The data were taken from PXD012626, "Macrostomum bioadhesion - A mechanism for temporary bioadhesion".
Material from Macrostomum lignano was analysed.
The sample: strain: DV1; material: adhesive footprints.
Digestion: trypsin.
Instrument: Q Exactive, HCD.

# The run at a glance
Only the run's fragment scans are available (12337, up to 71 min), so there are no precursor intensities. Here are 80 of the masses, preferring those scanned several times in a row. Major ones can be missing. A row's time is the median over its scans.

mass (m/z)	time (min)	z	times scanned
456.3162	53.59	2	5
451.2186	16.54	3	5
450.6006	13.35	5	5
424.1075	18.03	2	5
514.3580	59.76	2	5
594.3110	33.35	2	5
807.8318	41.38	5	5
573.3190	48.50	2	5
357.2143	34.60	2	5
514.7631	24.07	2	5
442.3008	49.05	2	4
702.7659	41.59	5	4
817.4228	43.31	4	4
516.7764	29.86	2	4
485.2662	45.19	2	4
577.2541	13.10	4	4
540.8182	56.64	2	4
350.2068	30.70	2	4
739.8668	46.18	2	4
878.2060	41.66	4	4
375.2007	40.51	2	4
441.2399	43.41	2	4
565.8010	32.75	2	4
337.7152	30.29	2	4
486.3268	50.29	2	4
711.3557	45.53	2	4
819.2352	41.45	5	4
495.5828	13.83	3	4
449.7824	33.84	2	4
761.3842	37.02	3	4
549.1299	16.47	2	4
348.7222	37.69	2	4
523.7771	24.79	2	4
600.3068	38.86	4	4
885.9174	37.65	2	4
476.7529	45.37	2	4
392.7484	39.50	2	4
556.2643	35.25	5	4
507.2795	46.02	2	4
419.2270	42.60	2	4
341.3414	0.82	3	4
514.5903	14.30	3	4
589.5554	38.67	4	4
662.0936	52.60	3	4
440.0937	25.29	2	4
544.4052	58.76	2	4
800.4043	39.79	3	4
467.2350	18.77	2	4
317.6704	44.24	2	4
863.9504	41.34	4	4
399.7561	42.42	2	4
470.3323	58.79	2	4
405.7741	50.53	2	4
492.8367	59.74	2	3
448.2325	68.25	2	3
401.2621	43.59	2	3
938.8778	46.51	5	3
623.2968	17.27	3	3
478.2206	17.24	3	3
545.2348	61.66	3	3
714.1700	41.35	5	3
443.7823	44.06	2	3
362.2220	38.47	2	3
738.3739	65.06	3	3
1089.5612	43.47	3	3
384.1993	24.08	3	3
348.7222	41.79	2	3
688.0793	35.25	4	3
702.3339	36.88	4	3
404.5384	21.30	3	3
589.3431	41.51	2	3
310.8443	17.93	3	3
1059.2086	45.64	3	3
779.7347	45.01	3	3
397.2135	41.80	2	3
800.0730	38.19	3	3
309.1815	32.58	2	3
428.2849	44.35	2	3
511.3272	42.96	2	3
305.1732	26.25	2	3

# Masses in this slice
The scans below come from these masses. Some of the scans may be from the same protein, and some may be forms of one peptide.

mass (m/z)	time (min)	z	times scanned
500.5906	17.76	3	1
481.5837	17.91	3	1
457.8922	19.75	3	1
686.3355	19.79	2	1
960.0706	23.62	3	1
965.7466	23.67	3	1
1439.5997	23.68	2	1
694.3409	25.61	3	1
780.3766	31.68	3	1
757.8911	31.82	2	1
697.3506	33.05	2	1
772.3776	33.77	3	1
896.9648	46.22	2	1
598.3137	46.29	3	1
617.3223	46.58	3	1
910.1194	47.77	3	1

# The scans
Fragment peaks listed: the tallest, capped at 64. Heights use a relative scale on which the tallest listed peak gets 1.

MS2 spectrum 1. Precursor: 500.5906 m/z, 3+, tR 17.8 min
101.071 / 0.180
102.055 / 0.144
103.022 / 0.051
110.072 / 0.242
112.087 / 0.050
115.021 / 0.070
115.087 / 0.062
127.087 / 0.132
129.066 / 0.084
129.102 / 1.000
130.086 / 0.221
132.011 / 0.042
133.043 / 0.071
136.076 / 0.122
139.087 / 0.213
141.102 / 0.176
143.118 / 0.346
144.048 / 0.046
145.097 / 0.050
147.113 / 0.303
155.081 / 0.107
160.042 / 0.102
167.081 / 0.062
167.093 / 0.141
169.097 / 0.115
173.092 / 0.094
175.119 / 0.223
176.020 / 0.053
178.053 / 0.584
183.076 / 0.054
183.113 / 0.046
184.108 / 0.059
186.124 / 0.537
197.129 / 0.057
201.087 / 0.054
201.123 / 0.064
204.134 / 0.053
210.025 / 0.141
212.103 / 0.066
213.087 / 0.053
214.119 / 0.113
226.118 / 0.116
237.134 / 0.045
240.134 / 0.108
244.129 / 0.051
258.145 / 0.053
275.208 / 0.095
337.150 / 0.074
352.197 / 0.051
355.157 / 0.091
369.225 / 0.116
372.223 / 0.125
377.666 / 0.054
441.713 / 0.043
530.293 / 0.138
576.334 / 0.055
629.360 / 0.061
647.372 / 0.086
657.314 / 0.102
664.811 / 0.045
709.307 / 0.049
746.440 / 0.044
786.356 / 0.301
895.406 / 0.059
Potential peptides:
* GPNYH[Carbamidomethyl]QVAATEKK - 40%
* [Carbamidomethyl]-GPNYHQVAATEKK - 30%
* none of these - 30%
The peaks do not settle the modification site.
From: a variant or close relative of VWFD domain-containing protein (BOX15_Mlig008746g5, A0A267G4B8), if the peptide is right
Peak labels under the best match: 147.113: y1, 275.208: y2, 576.334: y5, 647.372: y6, 746.440: y7, 155.081: b2, 377.666: b6^2+, 129.102: y1-18, 130.086: y1-17, 629.360: y6-18, 127.087: a2, 101.071: imm. Q, 102.055: imm. E, 110.072: imm. H, 136.076: imm. Y

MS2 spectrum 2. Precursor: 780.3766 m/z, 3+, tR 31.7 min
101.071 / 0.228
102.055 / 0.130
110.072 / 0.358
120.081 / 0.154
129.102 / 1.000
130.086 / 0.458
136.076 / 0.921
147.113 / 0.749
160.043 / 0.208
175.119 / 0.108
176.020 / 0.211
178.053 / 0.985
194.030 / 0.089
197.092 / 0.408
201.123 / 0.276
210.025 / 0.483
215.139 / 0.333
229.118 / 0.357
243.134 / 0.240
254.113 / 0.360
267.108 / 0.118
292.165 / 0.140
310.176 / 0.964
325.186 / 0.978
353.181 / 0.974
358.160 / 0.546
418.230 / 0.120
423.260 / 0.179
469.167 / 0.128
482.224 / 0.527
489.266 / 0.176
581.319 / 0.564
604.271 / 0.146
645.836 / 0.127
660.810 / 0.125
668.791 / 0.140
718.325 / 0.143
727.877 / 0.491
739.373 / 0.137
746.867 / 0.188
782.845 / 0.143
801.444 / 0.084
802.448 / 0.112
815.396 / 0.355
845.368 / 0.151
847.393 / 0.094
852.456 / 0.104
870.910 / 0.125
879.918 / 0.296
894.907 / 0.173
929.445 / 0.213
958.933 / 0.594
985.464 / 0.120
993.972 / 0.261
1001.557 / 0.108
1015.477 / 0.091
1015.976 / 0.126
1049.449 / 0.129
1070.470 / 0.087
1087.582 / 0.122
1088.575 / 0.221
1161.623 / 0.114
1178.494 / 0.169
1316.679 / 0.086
Potential peptides:
* VN[Ammonia-loss]GVEVEHSDEPREEVQIYK - 75%
* none of these - 25%
From: a variant or close relative of VWFD domain-containing protein (BOX15_Mlig008746g5, A0A267G4B8), if the peptide is right
Peak labels: 147.113: y1, 310.176: y2, 423.260: y3, 1161.623: y9, 581.319: y9^2+, 645.836: y10^2+, 746.867: y12^2+, 815.396: y13^2+, 879.918: y14^2+, 929.445: y15^2+, 993.972: y16^2+, 197.092: b2, 254.113: b3, 353.181: b4, 482.224: b5, 847.393: b8, 1049.449: b10, 1178.494: b11, 845.368: b15^2+, 894.907: b16^2+, 958.933: b17^2+, 1015.477: b18^2+, 129.102: y1-18, 130.086: y1-17, 292.165: y2-18, 870.910: y14-18^2+, 985.464: y16-17^2+, 325.186: a4, 201.123: internal VE-28, 229.118: internal VE, 267.108: internal EH, 358.160: internal EVE, 469.167: internal EHSD, 739.373: internal PREEVQ, 101.071: imm. Q, 102.055: imm. E, 110.072: imm. H, 136.076: imm. Y, 1015.976: b18^2+ isotope

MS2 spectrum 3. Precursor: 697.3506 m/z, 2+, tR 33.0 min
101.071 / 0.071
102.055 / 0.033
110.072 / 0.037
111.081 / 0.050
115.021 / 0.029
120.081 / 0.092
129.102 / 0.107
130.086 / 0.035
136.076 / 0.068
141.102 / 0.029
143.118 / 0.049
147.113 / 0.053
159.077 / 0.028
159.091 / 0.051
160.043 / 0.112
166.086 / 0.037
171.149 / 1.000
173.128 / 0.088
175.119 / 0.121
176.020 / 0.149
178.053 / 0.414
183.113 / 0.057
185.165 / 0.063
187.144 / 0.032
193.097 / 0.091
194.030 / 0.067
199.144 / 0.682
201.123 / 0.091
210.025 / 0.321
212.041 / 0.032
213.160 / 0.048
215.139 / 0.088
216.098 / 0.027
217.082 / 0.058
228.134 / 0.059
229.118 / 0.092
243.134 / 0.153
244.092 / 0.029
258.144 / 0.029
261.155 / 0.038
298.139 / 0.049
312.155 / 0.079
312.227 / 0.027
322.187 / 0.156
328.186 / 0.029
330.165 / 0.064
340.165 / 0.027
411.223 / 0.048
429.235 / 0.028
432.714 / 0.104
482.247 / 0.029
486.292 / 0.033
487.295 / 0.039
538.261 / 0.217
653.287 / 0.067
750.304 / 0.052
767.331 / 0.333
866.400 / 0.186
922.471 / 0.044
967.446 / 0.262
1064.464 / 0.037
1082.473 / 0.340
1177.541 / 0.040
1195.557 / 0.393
Potential peptides:
* VVLDTVNDSEFR - 99%
From: a variant or close relative of VWFD domain-containing protein (BOX15_Mlig008746g5, A0A267G4B8)
Peak labels: 175.119: y1, 322.187: y2, 538.261: y4, 653.287: y5, 767.331: y6, 866.400: y7, 967.446: y8, 1082.473: y9, 1195.557: y10, 199.144: b2, 312.227: b3, 750.304: y6-17, 1064.464: y9-18, 1177.541: y10-18, 171.149: a2, 173.128: internal TV-28, 183.113: internal TV-18, 185.165: internal VL-28, 201.123: internal TV, 213.160: internal VL, 217.082: internal DT, 229.118: internal LD, 312.155: internal LDT-18, 328.186: internal VLD, 330.165: internal LDT, 429.235: internal VLDT, 102.055: imm. E, 120.081: imm. F

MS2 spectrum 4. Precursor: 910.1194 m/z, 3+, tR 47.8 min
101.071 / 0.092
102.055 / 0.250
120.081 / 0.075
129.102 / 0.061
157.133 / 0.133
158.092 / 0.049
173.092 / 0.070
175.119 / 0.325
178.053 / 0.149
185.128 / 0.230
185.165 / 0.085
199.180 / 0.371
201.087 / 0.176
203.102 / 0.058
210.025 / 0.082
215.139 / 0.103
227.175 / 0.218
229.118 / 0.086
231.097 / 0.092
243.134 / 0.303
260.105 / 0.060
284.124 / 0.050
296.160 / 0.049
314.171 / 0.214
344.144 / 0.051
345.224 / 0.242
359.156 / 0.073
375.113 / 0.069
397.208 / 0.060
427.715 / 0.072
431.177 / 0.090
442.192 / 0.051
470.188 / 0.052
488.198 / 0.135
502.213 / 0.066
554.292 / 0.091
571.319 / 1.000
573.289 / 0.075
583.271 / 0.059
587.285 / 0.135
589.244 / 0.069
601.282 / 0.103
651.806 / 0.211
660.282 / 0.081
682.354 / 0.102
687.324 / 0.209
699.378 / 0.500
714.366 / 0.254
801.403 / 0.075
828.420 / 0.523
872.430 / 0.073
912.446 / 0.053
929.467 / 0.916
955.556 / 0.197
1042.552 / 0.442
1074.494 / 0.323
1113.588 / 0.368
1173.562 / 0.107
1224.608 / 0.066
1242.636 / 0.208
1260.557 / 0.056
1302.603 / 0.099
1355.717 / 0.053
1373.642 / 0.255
Potential peptides:
* LIGSDDISASDVEALEALTEQPEGLR - 99%
From: a variant or close relative of VWFD domain-containing protein (BOX15_Mlig008746g5, A0A267G4B8)
Peak labels: 175.119: y1, 345.224: y3, 571.319: y5, 699.378: y6, 828.420: y7, 929.467: y8, 1042.552: y9, 1113.588: y10, 1242.636: y11, 1355.717: y12, 227.175: b2, 601.282: b6, 714.366: b7, 801.403: b8, 872.430: b9, 1074.494: b11, 1173.562: b12, 1302.603: b13, 1373.642: b14, 158.092: y1-17, 554.292: y5-17, 682.354: y6-17, 912.446: y8-17, 583.271: b6-18, 199.180: a2, 573.289: a6, 157.133: internal AL-28, 173.092: internal EA-28, 185.128: internal AL, 201.087: internal EA, 203.102: internal TE-28, 215.139: internal LT, 229.118: internal DI, 231.097: internal TE, 243.134: internal LE, 284.124: internal PEG, 296.160: internal EAL-18, 314.171: internal EAL, 344.144: internal DDI, 359.156: internal TEQ, 375.113: internal GSDD, 397.208: internal PEGL, 431.177: internal SDDI, 101.071: imm. Q, 102.055: imm. E

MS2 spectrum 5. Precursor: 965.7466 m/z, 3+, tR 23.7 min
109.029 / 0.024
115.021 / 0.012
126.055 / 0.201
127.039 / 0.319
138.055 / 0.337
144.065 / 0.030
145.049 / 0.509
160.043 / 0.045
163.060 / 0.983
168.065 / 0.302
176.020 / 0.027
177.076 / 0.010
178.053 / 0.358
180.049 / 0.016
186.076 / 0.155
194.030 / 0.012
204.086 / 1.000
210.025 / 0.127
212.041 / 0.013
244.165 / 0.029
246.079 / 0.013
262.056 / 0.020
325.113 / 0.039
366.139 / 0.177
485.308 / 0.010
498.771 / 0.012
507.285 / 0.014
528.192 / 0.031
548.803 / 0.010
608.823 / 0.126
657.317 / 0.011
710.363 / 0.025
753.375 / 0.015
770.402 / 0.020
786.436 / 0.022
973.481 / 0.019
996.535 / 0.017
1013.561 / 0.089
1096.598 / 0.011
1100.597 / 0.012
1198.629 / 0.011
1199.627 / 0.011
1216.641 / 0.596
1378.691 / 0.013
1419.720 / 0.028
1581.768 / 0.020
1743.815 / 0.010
Potential peptides:
* INATEQLPK with an N-glycan of about 1882 Da, composition not settled - 90%
From: VWFD domain-containing protein (BOX15_Mlig008746g5, A0A267G4B8)
Peak labels: 244.165: y2, 485.308: y4, 786.436: y7, 657.317: b6, 770.402: b7, 753.375: b7-17, 138.055: ox HexNAc fragment, 144.065: ox HexNAc fragment, 168.065: ox HexNAc-2H2O, 186.076: ox HexNAc-H2O, 204.086: ox HexNAc, 366.139: ox HexHexNAc, 507.285: Y0^2+, 528.192: ox Hex2HexNAc, 608.823: Y1^2+, 710.363: Y2^2+, 1013.561: Y0, 1216.641: Y1, 1419.720: Y2, 1581.768: Y3, 1743.815: Y4

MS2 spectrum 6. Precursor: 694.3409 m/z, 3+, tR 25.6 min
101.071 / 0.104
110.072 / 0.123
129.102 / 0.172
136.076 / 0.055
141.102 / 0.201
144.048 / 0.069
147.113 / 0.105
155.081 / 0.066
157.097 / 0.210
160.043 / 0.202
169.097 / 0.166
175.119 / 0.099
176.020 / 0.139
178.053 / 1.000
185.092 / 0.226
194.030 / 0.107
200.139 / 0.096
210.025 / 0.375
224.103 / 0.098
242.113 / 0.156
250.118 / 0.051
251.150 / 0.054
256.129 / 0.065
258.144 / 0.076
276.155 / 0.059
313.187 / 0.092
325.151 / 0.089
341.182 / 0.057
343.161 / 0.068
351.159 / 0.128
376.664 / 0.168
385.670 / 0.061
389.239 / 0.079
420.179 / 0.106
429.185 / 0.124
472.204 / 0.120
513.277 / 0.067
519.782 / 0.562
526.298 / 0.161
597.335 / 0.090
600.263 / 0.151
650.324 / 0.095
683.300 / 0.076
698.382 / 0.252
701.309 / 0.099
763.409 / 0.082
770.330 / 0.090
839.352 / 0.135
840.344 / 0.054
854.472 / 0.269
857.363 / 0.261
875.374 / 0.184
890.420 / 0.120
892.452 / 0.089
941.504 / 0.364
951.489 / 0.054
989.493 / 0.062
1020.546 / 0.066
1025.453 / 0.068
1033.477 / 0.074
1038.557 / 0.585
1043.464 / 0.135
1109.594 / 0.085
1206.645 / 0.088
Potential peptides:
* PGSTEQTSSPAPSGVTAHLEK - 99%
From: a variant or close relative of VWFD domain-containing protein (BOX15_Mlig008746g5, A0A267G4B8)
Peak labels: 147.113: y1, 276.155: y2, 389.239: y3, 526.298: y4, 597.335: y5, 698.382: y6, 854.472: y8, 941.504: y9, 1038.557: y10, 519.782: y10^2+, 1109.594: y11, 1206.645: y12, 155.081: b2, 242.113: b3, 343.161: b4, 472.204: b5, 600.263: b6, 701.309: b7, 875.374: b9, 1043.464: b11, 129.102: y1-18, 258.144: y2-18, 341.182: y6-17^2+, 1020.546: y10-18, 224.103: b3-18, 325.151: b4-18, 683.300: b7-18, 770.330: b8-18, 857.363: b9-18, 1025.453: b11-18, 141.102: internal PA-28, 157.097: internal GV, 169.097: internal PA, 185.092: internal SP, 251.150: internal HL, 256.129: internal SPA, 101.071: imm. Q, 110.072: imm. H

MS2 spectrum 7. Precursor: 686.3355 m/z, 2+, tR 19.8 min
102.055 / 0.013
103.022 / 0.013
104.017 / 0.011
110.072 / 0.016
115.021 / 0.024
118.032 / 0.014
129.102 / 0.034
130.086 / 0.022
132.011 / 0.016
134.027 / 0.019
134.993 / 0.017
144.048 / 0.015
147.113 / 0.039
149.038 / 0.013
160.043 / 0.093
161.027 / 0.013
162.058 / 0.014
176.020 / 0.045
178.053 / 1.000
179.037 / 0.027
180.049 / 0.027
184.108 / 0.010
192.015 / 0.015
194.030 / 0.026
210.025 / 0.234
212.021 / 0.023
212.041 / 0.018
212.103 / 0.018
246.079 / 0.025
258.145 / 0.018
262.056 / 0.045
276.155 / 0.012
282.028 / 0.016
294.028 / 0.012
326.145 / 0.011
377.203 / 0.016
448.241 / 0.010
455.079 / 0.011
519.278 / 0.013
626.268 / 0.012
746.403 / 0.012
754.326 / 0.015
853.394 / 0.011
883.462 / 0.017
Potential peptides:
* [Carbamidomethyl]-GPNYHQVAATEK - 40%
* none of these - 60%
From: a variant or close relative of VWFD domain-containing protein (BOX15_Mlig008746g5, A0A267G4B8), if the peptide is right
Peak labels: 147.113: y1, 276.155: y2, 377.203: y3, 448.241: y4, 519.278: y5, 746.403: y7, 883.462: y8, 212.103: b2, 326.145: b3, 626.268: b5, 754.326: b6, 853.394: b7, 129.102: y1-18, 130.086: y1-17, 258.145: y2-18, 184.108: a2, 102.055: imm. E, 110.072: imm. H

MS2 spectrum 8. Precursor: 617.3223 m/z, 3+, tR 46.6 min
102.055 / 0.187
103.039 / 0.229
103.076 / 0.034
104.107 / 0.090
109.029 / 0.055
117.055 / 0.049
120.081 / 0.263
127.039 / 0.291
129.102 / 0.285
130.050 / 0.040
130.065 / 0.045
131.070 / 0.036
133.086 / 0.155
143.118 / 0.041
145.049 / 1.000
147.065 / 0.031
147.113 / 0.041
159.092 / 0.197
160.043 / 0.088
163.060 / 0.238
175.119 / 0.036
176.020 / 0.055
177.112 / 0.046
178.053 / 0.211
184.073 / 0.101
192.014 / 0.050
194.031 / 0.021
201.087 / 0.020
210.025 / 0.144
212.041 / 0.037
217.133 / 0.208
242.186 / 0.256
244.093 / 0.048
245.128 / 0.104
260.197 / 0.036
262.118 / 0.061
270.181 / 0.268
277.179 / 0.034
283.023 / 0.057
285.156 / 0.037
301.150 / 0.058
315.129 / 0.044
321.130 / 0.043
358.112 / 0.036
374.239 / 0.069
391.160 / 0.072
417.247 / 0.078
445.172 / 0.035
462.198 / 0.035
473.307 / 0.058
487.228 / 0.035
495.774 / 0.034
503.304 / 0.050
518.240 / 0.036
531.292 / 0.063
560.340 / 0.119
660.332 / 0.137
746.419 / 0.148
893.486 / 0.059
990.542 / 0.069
Potential peptides:
* [Carbamidomethyl]-VLFNEAEPFWSVNIK - 75%
* none of these - 25%
From: VWFD domain-containing protein (BOX15_Mlig008746g5, A0A267G4B8), if the peptide is right
Peak labels: 147.113: y1, 260.197: y2, 374.239: y3, 473.307: y4, 560.340: y5, 746.419: y6, 893.486: y7, 990.542: y8, 495.774: y8^2+, 270.181: b2, 417.247: b3, 531.292: b4, 660.332: b5, 129.102: a1, 242.186: a2, 301.150: internal SVN, 315.129: internal NEA, 391.160: internal FNE, 462.198: internal FNEA, 487.228: internal WSVN, 518.240: internal PFWS, 102.055: imm. E, 120.081: imm. F, 159.092: imm. W

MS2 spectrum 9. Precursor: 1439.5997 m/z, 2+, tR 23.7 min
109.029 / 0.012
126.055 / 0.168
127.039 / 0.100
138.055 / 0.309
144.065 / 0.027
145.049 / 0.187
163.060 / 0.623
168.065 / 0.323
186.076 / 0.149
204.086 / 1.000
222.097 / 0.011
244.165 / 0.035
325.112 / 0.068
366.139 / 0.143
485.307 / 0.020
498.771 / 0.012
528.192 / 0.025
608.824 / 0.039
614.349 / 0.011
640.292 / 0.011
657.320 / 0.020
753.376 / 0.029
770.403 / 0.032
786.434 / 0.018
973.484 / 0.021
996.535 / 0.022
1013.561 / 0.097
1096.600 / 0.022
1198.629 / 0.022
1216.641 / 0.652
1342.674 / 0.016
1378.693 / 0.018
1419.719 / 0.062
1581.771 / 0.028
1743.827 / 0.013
Potential peptides:
* IN[Glycan:HexNAc2Hex9]ATEQLPK - 90%
From: VWFD domain-containing protein (BOX15_Mlig008746g5, A0A267G4B8)
Peak labels: 244.165: y2, 485.307: y4, 614.349: y5, 786.434: y7, 657.320: b6, 770.403: b7, 640.292: b6-17, 753.376: b7-17, 138.055: ox HexNAc fragment, 144.065: ox HexNAc fragment, 168.065: ox HexNAc-2H2O, 186.076: ox HexNAc-H2O, 204.086: ox HexNAc, 366.139: ox HexHexNAc, 528.192: ox Hex2HexNAc, 608.824: Y1^2+, 1013.561: Y0, 1216.641: Y1, 1419.719: Y2, 1581.771: Y3, 1743.827: Y4

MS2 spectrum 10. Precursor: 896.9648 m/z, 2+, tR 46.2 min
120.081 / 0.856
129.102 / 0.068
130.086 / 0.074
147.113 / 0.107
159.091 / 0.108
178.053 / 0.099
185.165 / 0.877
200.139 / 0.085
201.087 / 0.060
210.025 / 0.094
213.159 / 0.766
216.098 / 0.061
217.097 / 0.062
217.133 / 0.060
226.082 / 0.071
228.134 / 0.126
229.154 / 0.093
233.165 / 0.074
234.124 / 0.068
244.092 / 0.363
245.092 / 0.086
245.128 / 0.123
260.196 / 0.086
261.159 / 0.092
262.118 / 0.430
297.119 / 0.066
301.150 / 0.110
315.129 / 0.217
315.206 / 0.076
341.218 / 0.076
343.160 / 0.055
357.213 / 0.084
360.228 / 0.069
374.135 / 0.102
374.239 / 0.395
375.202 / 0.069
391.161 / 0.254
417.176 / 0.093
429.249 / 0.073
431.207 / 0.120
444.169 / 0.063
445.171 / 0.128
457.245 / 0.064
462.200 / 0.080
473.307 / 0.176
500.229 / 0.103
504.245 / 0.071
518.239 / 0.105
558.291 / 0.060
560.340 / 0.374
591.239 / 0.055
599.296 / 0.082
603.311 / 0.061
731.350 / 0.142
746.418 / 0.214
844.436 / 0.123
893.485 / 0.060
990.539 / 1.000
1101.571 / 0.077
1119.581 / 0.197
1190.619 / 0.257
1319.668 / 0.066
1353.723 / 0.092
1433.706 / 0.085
Potential peptides:
* VLFNEAEPFWSVNIK - 99%
From: VWFD domain-containing protein (BOX15_Mlig008746g5, A0A267G4B8)
Peak labels: 147.113: y1, 260.196: y2, 374.239: y3, 473.307: y4, 560.340: y5, 746.418: y6, 893.485: y7, 990.539: y8, 1119.581: y9, 1190.619: y10, 1319.668: y11, 1433.706: y12, 213.159: b2, 360.228: b3, 603.311: b5, 129.102: y1-18, 130.086: y1-17, 357.213: y3-17, 1101.571: y9-18, 457.245: b4-17, 185.165: a2, 200.139: internal NI-28, 201.087: internal EA, 216.098: internal NE-28, 217.133: internal PF-28, 226.082: internal NE-18, 228.134: internal NI, 233.165: internal LF-28, 234.124: internal FN-28, 244.092: internal NE, 245.128: internal PF, 261.159: internal LF, 262.118: internal FN, 297.119: internal NEA-18, 301.150: internal SVN, 315.129: internal NEA, 375.202: internal LFN, 391.161: internal FNE, 431.207: internal PFW, 444.169: internal NEAE, 462.200: internal FNEA, 504.245: internal LFNE, 518.239: internal PFWS, 731.350: internal PFWSVN, 120.081: imm. F, 159.091: imm. W

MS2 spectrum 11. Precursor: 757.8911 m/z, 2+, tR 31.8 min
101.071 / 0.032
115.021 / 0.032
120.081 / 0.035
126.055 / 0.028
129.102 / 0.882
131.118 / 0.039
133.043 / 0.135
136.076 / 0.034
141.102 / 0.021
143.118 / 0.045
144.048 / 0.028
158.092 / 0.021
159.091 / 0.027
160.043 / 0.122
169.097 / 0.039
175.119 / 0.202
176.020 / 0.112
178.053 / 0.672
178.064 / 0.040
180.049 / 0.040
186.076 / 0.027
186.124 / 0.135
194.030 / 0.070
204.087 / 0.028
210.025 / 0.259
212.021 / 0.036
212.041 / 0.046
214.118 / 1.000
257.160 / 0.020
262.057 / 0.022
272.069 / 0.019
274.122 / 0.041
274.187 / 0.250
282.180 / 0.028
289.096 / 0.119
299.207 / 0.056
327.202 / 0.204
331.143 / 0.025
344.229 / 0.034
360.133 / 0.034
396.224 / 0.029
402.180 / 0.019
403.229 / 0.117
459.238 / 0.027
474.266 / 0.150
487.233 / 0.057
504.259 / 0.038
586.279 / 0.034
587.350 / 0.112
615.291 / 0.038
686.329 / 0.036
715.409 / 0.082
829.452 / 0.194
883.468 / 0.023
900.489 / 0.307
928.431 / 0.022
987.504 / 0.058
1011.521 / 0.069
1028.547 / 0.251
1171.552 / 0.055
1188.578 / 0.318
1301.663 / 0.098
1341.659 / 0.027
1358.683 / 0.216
Potential peptides:
* [Carbamidomethyl]-VGLC[Carbamidomethyl]QANQLAEVR - 90%
From: a variant or close relative of VWFD domain-containing protein (BOX15_Mlig008746g5, A0A267G4B8)
Peak labels: 175.119: y1, 274.187: y2, 403.229: y3, 474.266: y4, 587.350: y5, 715.409: y6, 829.452: y7, 900.489: y8, 1028.547: y9, 1188.578: y10, 1301.663: y11, 1358.683: y12, 214.118: b2, 327.202: b3, 487.233: b4, 615.291: b5, 686.329: b6, 928.431: b8, 158.092: y1-17, 257.160: y2-17, 883.468: y8-17, 1011.521: y9-17, 1171.552: y10-17, 586.279: y10-17^2+, 1341.659: y12-17, 129.102: a1, 186.124: a2, 299.207: a3, 459.238: a4, 274.122: internal LC[Carbamidomethyl], 289.096: internal C[Carbamidomethyl]Q, 331.143: internal GLC[Carbamidomethyl], 360.133: internal C[Carbamidomethyl]QA, 402.180: internal LC[Carbamidomethyl]Q, 101.071: imm. Q, 133.043: imm. C(cam)

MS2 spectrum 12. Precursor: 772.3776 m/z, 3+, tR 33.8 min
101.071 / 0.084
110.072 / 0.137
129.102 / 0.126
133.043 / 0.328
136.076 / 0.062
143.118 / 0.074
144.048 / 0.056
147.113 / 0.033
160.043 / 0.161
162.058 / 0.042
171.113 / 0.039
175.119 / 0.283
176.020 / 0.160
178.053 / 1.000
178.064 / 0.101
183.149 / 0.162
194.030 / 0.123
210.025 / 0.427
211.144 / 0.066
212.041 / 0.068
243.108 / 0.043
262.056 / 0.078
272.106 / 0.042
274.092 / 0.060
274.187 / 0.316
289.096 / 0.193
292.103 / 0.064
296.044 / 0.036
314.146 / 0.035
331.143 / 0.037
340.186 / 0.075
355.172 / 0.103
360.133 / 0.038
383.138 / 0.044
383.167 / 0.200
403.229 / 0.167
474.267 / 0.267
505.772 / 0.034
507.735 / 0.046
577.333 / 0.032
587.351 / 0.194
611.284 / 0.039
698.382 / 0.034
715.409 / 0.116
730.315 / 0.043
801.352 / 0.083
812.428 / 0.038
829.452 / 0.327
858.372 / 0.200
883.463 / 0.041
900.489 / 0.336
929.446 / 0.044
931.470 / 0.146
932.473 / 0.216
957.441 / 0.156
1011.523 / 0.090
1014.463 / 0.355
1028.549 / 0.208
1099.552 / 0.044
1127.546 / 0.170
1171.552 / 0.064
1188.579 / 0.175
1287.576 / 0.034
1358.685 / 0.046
Relative to scan 11, this peptide measures about 800.34 Da heavier. The peaks in common include that scan's y4, y5, y6, y7, y8, y9, y10 and y12. Moved by the same mass: scan 11's b2 to 1014.463 (b11 here), b3 to 1127.546 (b12 here), b4 to 1287.576 (b13 here).
Potential peptides:
* SSAHPSYAGVGLC[Carbamidomethyl]QANQLAEVR - 99%
From: a variant or close relative of VWFD domain-containing protein (BOX15_Mlig008746g5, A0A267G4B8)
Peak labels: 175.119: y1, 274.187: y2, 403.229: y3, 474.267: y4, 587.351: y5, 715.409: y6, 829.452: y7, 900.489: y8, 1028.549: y9, 1188.579: y10, 1358.685: y12, 383.167: b4, 730.315: b7, 801.352: b8, 858.372: b9, 957.441: b10, 1014.463: b11, 507.735: b11^2+, 1127.546: b12, 1287.576: b13, 698.382: y6-17, 812.428: y7-17, 883.463: y8-17, 1011.523: y9-17, 505.772: y9-18^2+, 1171.552: y10-17, 355.172: a4, 929.446: a10, 1099.552: a12, 143.118: internal GL-28, 171.113: internal GL, 243.108: internal NQ, 289.096: internal C[Carbamidomethyl]Q, 314.146: internal QAN, 331.143: internal GLC[Carbamidomethyl], 360.133: internal C[Carbamidomethyl]QA, 101.071: imm. Q, 110.072: imm. H, 133.043: imm. C(cam), 136.076: imm. Y

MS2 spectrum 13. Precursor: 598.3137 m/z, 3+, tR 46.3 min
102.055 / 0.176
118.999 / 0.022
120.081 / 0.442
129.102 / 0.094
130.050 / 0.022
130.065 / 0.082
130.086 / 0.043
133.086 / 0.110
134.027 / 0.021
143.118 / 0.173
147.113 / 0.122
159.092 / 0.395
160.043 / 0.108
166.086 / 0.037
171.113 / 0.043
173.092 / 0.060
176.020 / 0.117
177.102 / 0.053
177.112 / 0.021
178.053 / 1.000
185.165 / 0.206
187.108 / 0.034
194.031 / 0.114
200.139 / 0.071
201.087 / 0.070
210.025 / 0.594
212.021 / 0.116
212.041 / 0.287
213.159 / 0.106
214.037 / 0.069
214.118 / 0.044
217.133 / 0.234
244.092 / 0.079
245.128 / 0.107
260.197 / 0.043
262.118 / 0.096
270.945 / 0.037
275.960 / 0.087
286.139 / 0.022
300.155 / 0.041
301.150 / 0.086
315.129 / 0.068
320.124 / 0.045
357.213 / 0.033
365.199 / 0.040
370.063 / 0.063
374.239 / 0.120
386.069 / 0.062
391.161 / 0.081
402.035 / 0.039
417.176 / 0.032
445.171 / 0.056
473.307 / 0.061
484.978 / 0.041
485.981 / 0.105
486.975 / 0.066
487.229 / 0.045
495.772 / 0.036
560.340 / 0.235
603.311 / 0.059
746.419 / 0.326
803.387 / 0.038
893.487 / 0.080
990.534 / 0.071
The same neutral mass as scan 10, at another charge and at about the same time. Shared peaks include scan 10's y1, y2, y3, y4, y5, y6, y7 and y8.
Potential peptides:
* VLFNEAEPFWSVNIK - 99%
From: VWFD domain-containing protein (BOX15_Mlig008746g5, A0A267G4B8)
Peak labels: 147.113: y1, 260.197: y2, 374.239: y3, 473.307: y4, 560.340: y5, 746.419: y6, 893.487: y7, 990.534: y8, 495.772: y8^2+, 213.159: b2, 603.311: b5, 803.387: b7, 129.102: y1-18, 130.086: y1-17, 357.213: y3-17, 365.199: y6-17^2+, 185.165: a2, 301.150: internal SVN, 315.129: internal NEA, 391.161: internal FNE, 487.229: internal WSVN, 102.055: imm. E, 120.081: imm. F, 159.092: imm. W

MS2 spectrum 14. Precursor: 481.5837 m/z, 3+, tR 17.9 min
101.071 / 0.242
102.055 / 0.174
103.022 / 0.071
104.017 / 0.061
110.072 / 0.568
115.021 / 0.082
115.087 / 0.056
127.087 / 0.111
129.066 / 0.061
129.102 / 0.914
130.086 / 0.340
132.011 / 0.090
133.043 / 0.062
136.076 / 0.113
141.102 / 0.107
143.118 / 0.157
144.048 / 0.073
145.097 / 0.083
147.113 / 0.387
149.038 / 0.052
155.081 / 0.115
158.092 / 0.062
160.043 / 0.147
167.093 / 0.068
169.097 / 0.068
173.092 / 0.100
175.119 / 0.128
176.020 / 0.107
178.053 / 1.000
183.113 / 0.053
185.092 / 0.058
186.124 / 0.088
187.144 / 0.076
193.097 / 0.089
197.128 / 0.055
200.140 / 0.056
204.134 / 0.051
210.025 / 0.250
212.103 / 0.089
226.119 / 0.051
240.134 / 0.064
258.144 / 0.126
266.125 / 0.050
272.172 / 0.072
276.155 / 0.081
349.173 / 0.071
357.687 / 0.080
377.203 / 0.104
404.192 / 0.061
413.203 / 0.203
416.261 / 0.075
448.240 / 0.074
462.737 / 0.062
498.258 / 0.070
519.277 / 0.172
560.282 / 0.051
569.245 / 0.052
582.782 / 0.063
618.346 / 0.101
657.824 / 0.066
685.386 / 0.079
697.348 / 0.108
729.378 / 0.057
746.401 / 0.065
Potential peptides:
* KGPNYHQVAATEK - 99%
From: a variant or close relative of VWFD domain-containing protein (BOX15_Mlig008746g5, A0A267G4B8)
Peak labels: 147.113: y1, 276.155: y2, 377.203: y3, 448.240: y4, 519.277: y5, 618.346: y6, 746.401: y7, 657.824: y12^2+, 186.124: b2, 560.282: b5, 697.348: b6, 349.173: b6^2+, 413.203: b7^2+, 462.737: b8^2+, 498.258: b9^2+, 129.102: y1-18, 130.086: y1-17, 258.144: y2-18, 729.378: y7-17, 169.097: b2-17, 101.071: imm. Q, 102.055: imm. E, 110.072: imm. H, 136.076: imm. Y

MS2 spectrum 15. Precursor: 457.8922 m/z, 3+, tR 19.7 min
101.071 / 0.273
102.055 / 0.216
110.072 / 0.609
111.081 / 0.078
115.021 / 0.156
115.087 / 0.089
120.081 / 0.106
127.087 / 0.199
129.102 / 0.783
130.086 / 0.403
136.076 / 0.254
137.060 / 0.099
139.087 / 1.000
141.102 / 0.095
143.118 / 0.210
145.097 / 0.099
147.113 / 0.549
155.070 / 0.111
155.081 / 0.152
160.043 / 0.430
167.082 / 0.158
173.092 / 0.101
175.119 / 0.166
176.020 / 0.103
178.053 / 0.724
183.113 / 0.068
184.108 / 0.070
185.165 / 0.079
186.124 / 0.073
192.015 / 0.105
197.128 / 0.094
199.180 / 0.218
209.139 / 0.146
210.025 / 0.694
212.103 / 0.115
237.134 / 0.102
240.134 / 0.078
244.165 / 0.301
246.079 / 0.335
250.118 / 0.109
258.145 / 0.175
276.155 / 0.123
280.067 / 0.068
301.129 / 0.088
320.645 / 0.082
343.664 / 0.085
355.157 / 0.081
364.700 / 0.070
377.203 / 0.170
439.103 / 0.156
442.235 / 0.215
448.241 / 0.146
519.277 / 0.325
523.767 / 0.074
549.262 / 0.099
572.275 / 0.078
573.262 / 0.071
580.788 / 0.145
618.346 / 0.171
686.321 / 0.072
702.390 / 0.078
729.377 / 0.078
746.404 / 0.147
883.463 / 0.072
Compared with scan 14, this peptide measures about 71.07 Da lighter. Shared peaks include that scan's y1, y2, y3, y4, y5, y6 and y7.
Potential peptides:
* [Carbamidomethyl]-GPNYHQVAATEK - 70%
* none of these - 30%
From: a variant or close relative of VWFD domain-containing protein (BOX15_Mlig008746g5, A0A267G4B8), if the peptide is right
Peak labels: 147.113: y1, 276.155: y2, 377.203: y3, 448.241: y4, 519.277: y5, 618.346: y6, 746.404: y7, 883.463: y8, 442.235: y8^2+, 523.767: y9^2+, 580.788: y10^2+, 212.103: b2, 129.102: y1-18, 130.086: y1-17, 258.145: y2-18, 729.377: y7-17, 364.700: y7-18^2+, 572.275: y10-17^2+, 184.108: a2, 101.071: imm. Q, 102.055: imm. E, 110.072: imm. H, 136.076: imm. Y

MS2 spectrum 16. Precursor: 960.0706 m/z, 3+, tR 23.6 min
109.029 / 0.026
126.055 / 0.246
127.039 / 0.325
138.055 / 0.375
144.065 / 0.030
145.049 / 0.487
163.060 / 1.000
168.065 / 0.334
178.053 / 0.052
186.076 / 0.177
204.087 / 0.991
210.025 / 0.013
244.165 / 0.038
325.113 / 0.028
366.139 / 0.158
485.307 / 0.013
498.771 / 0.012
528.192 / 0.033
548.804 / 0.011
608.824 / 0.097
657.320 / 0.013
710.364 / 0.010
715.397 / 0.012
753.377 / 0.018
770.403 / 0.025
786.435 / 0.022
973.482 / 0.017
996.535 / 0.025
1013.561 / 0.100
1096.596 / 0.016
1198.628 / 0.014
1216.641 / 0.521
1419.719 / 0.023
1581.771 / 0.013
Potential peptides:
* IN[Glycan:HexNAc2Hex9]ATEQLPK - 90%
From: VWFD domain-containing protein (BOX15_Mlig008746g5, A0A267G4B8)
Peak labels: 244.165: y2, 485.307: y4, 715.397: y6, 786.435: y7, 657.320: b6, 770.403: b7, 753.377: b7-17, 138.055: ox HexNAc fragment, 144.065: ox HexNAc fragment, 168.065: ox HexNAc-2H2O, 186.076: ox HexNAc-H2O, 204.087: ox HexNAc, 366.139: ox HexHexNAc, 528.192: ox Hex2HexNAc, 608.824: Y1^2+, 710.364: Y2^2+, 1013.561: Y0, 1216.641: Y1, 1419.719: Y2, 1581.771: Y3

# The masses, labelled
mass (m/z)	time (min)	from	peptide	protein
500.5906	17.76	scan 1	GPNYH[Carbamidomethyl]QVAATEKK (only a guess)	a variant or close relative of VWFD domain-containing protein (A0A267G4B8), if the peptide is right
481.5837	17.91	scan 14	KGPNYHQVAATEK	a variant or close relative of VWFD domain-containing protein (A0A267G4B8)
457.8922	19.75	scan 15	[Carbamidomethyl]-GPNYHQVAATEK (uncertain)	a variant or close relative of VWFD domain-containing protein (A0A267G4B8), if the peptide is right
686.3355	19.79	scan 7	[Carbamidomethyl]-GPNYHQVAATEK (only a guess)	a variant or close relative of VWFD domain-containing protein (A0A267G4B8), if the peptide is right
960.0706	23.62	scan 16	IN[Glycan:HexNAc2Hex9]ATEQLPK	VWFD domain-containing protein (A0A267G4B8)
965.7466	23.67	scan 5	INATEQLPK plus an N-glycan near 1882 Da; its composition is open	VWFD domain-containing protein (A0A267G4B8)
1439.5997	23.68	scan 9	IN[Glycan:HexNAc2Hex9]ATEQLPK	VWFD domain-containing protein (A0A267G4B8)
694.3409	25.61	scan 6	PGSTEQTSSPAPSGVTAHLEK	a variant or close relative of VWFD domain-containing protein (A0A267G4B8)
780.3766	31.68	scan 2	VN[Ammonia-loss]GVEVEHSDEPREEVQIYK (uncertain)	a variant or close relative of VWFD domain-containing protein (A0A267G4B8), if the peptide is right
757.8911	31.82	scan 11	[Carbamidomethyl]-VGLC[Carbamidomethyl]QANQLAEVR	a variant or close relative of VWFD domain-containing protein (A0A267G4B8)
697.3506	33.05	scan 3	VVLDTVNDSEFR	a variant or close relative of VWFD domain-containing protein (A0A267G4B8)
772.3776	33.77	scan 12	SSAHPSYAGVGLC[Carbamidomethyl]QANQLAEVR	a variant or close relative of VWFD domain-containing protein (A0A267G4B8)
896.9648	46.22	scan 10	VLFNEAEPFWSVNIK	VWFD domain-containing protein (A0A267G4B8)
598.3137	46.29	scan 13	VLFNEAEPFWSVNIK	VWFD domain-containing protein (A0A267G4B8)
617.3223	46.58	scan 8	[Carbamidomethyl]-VLFNEAEPFWSVNIK (uncertain)	VWFD domain-containing protein (A0A267G4B8), if the peptide is right
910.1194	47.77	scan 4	LIGSDDISASDVEALEALTEQPEGLR	a variant or close relative of VWFD domain-containing protein (A0A267G4B8)

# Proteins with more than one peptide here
- Scans 3, 4, 5, 6, 9, 10, 11, 12, 13, 14 and 16: 8 peptides of VWFD domain-containing protein (BOX15_Mlig008746g5, A0A267G4B8) or of its close relatives. Scans 1, 2, 7, 8 and 15 may belong here too.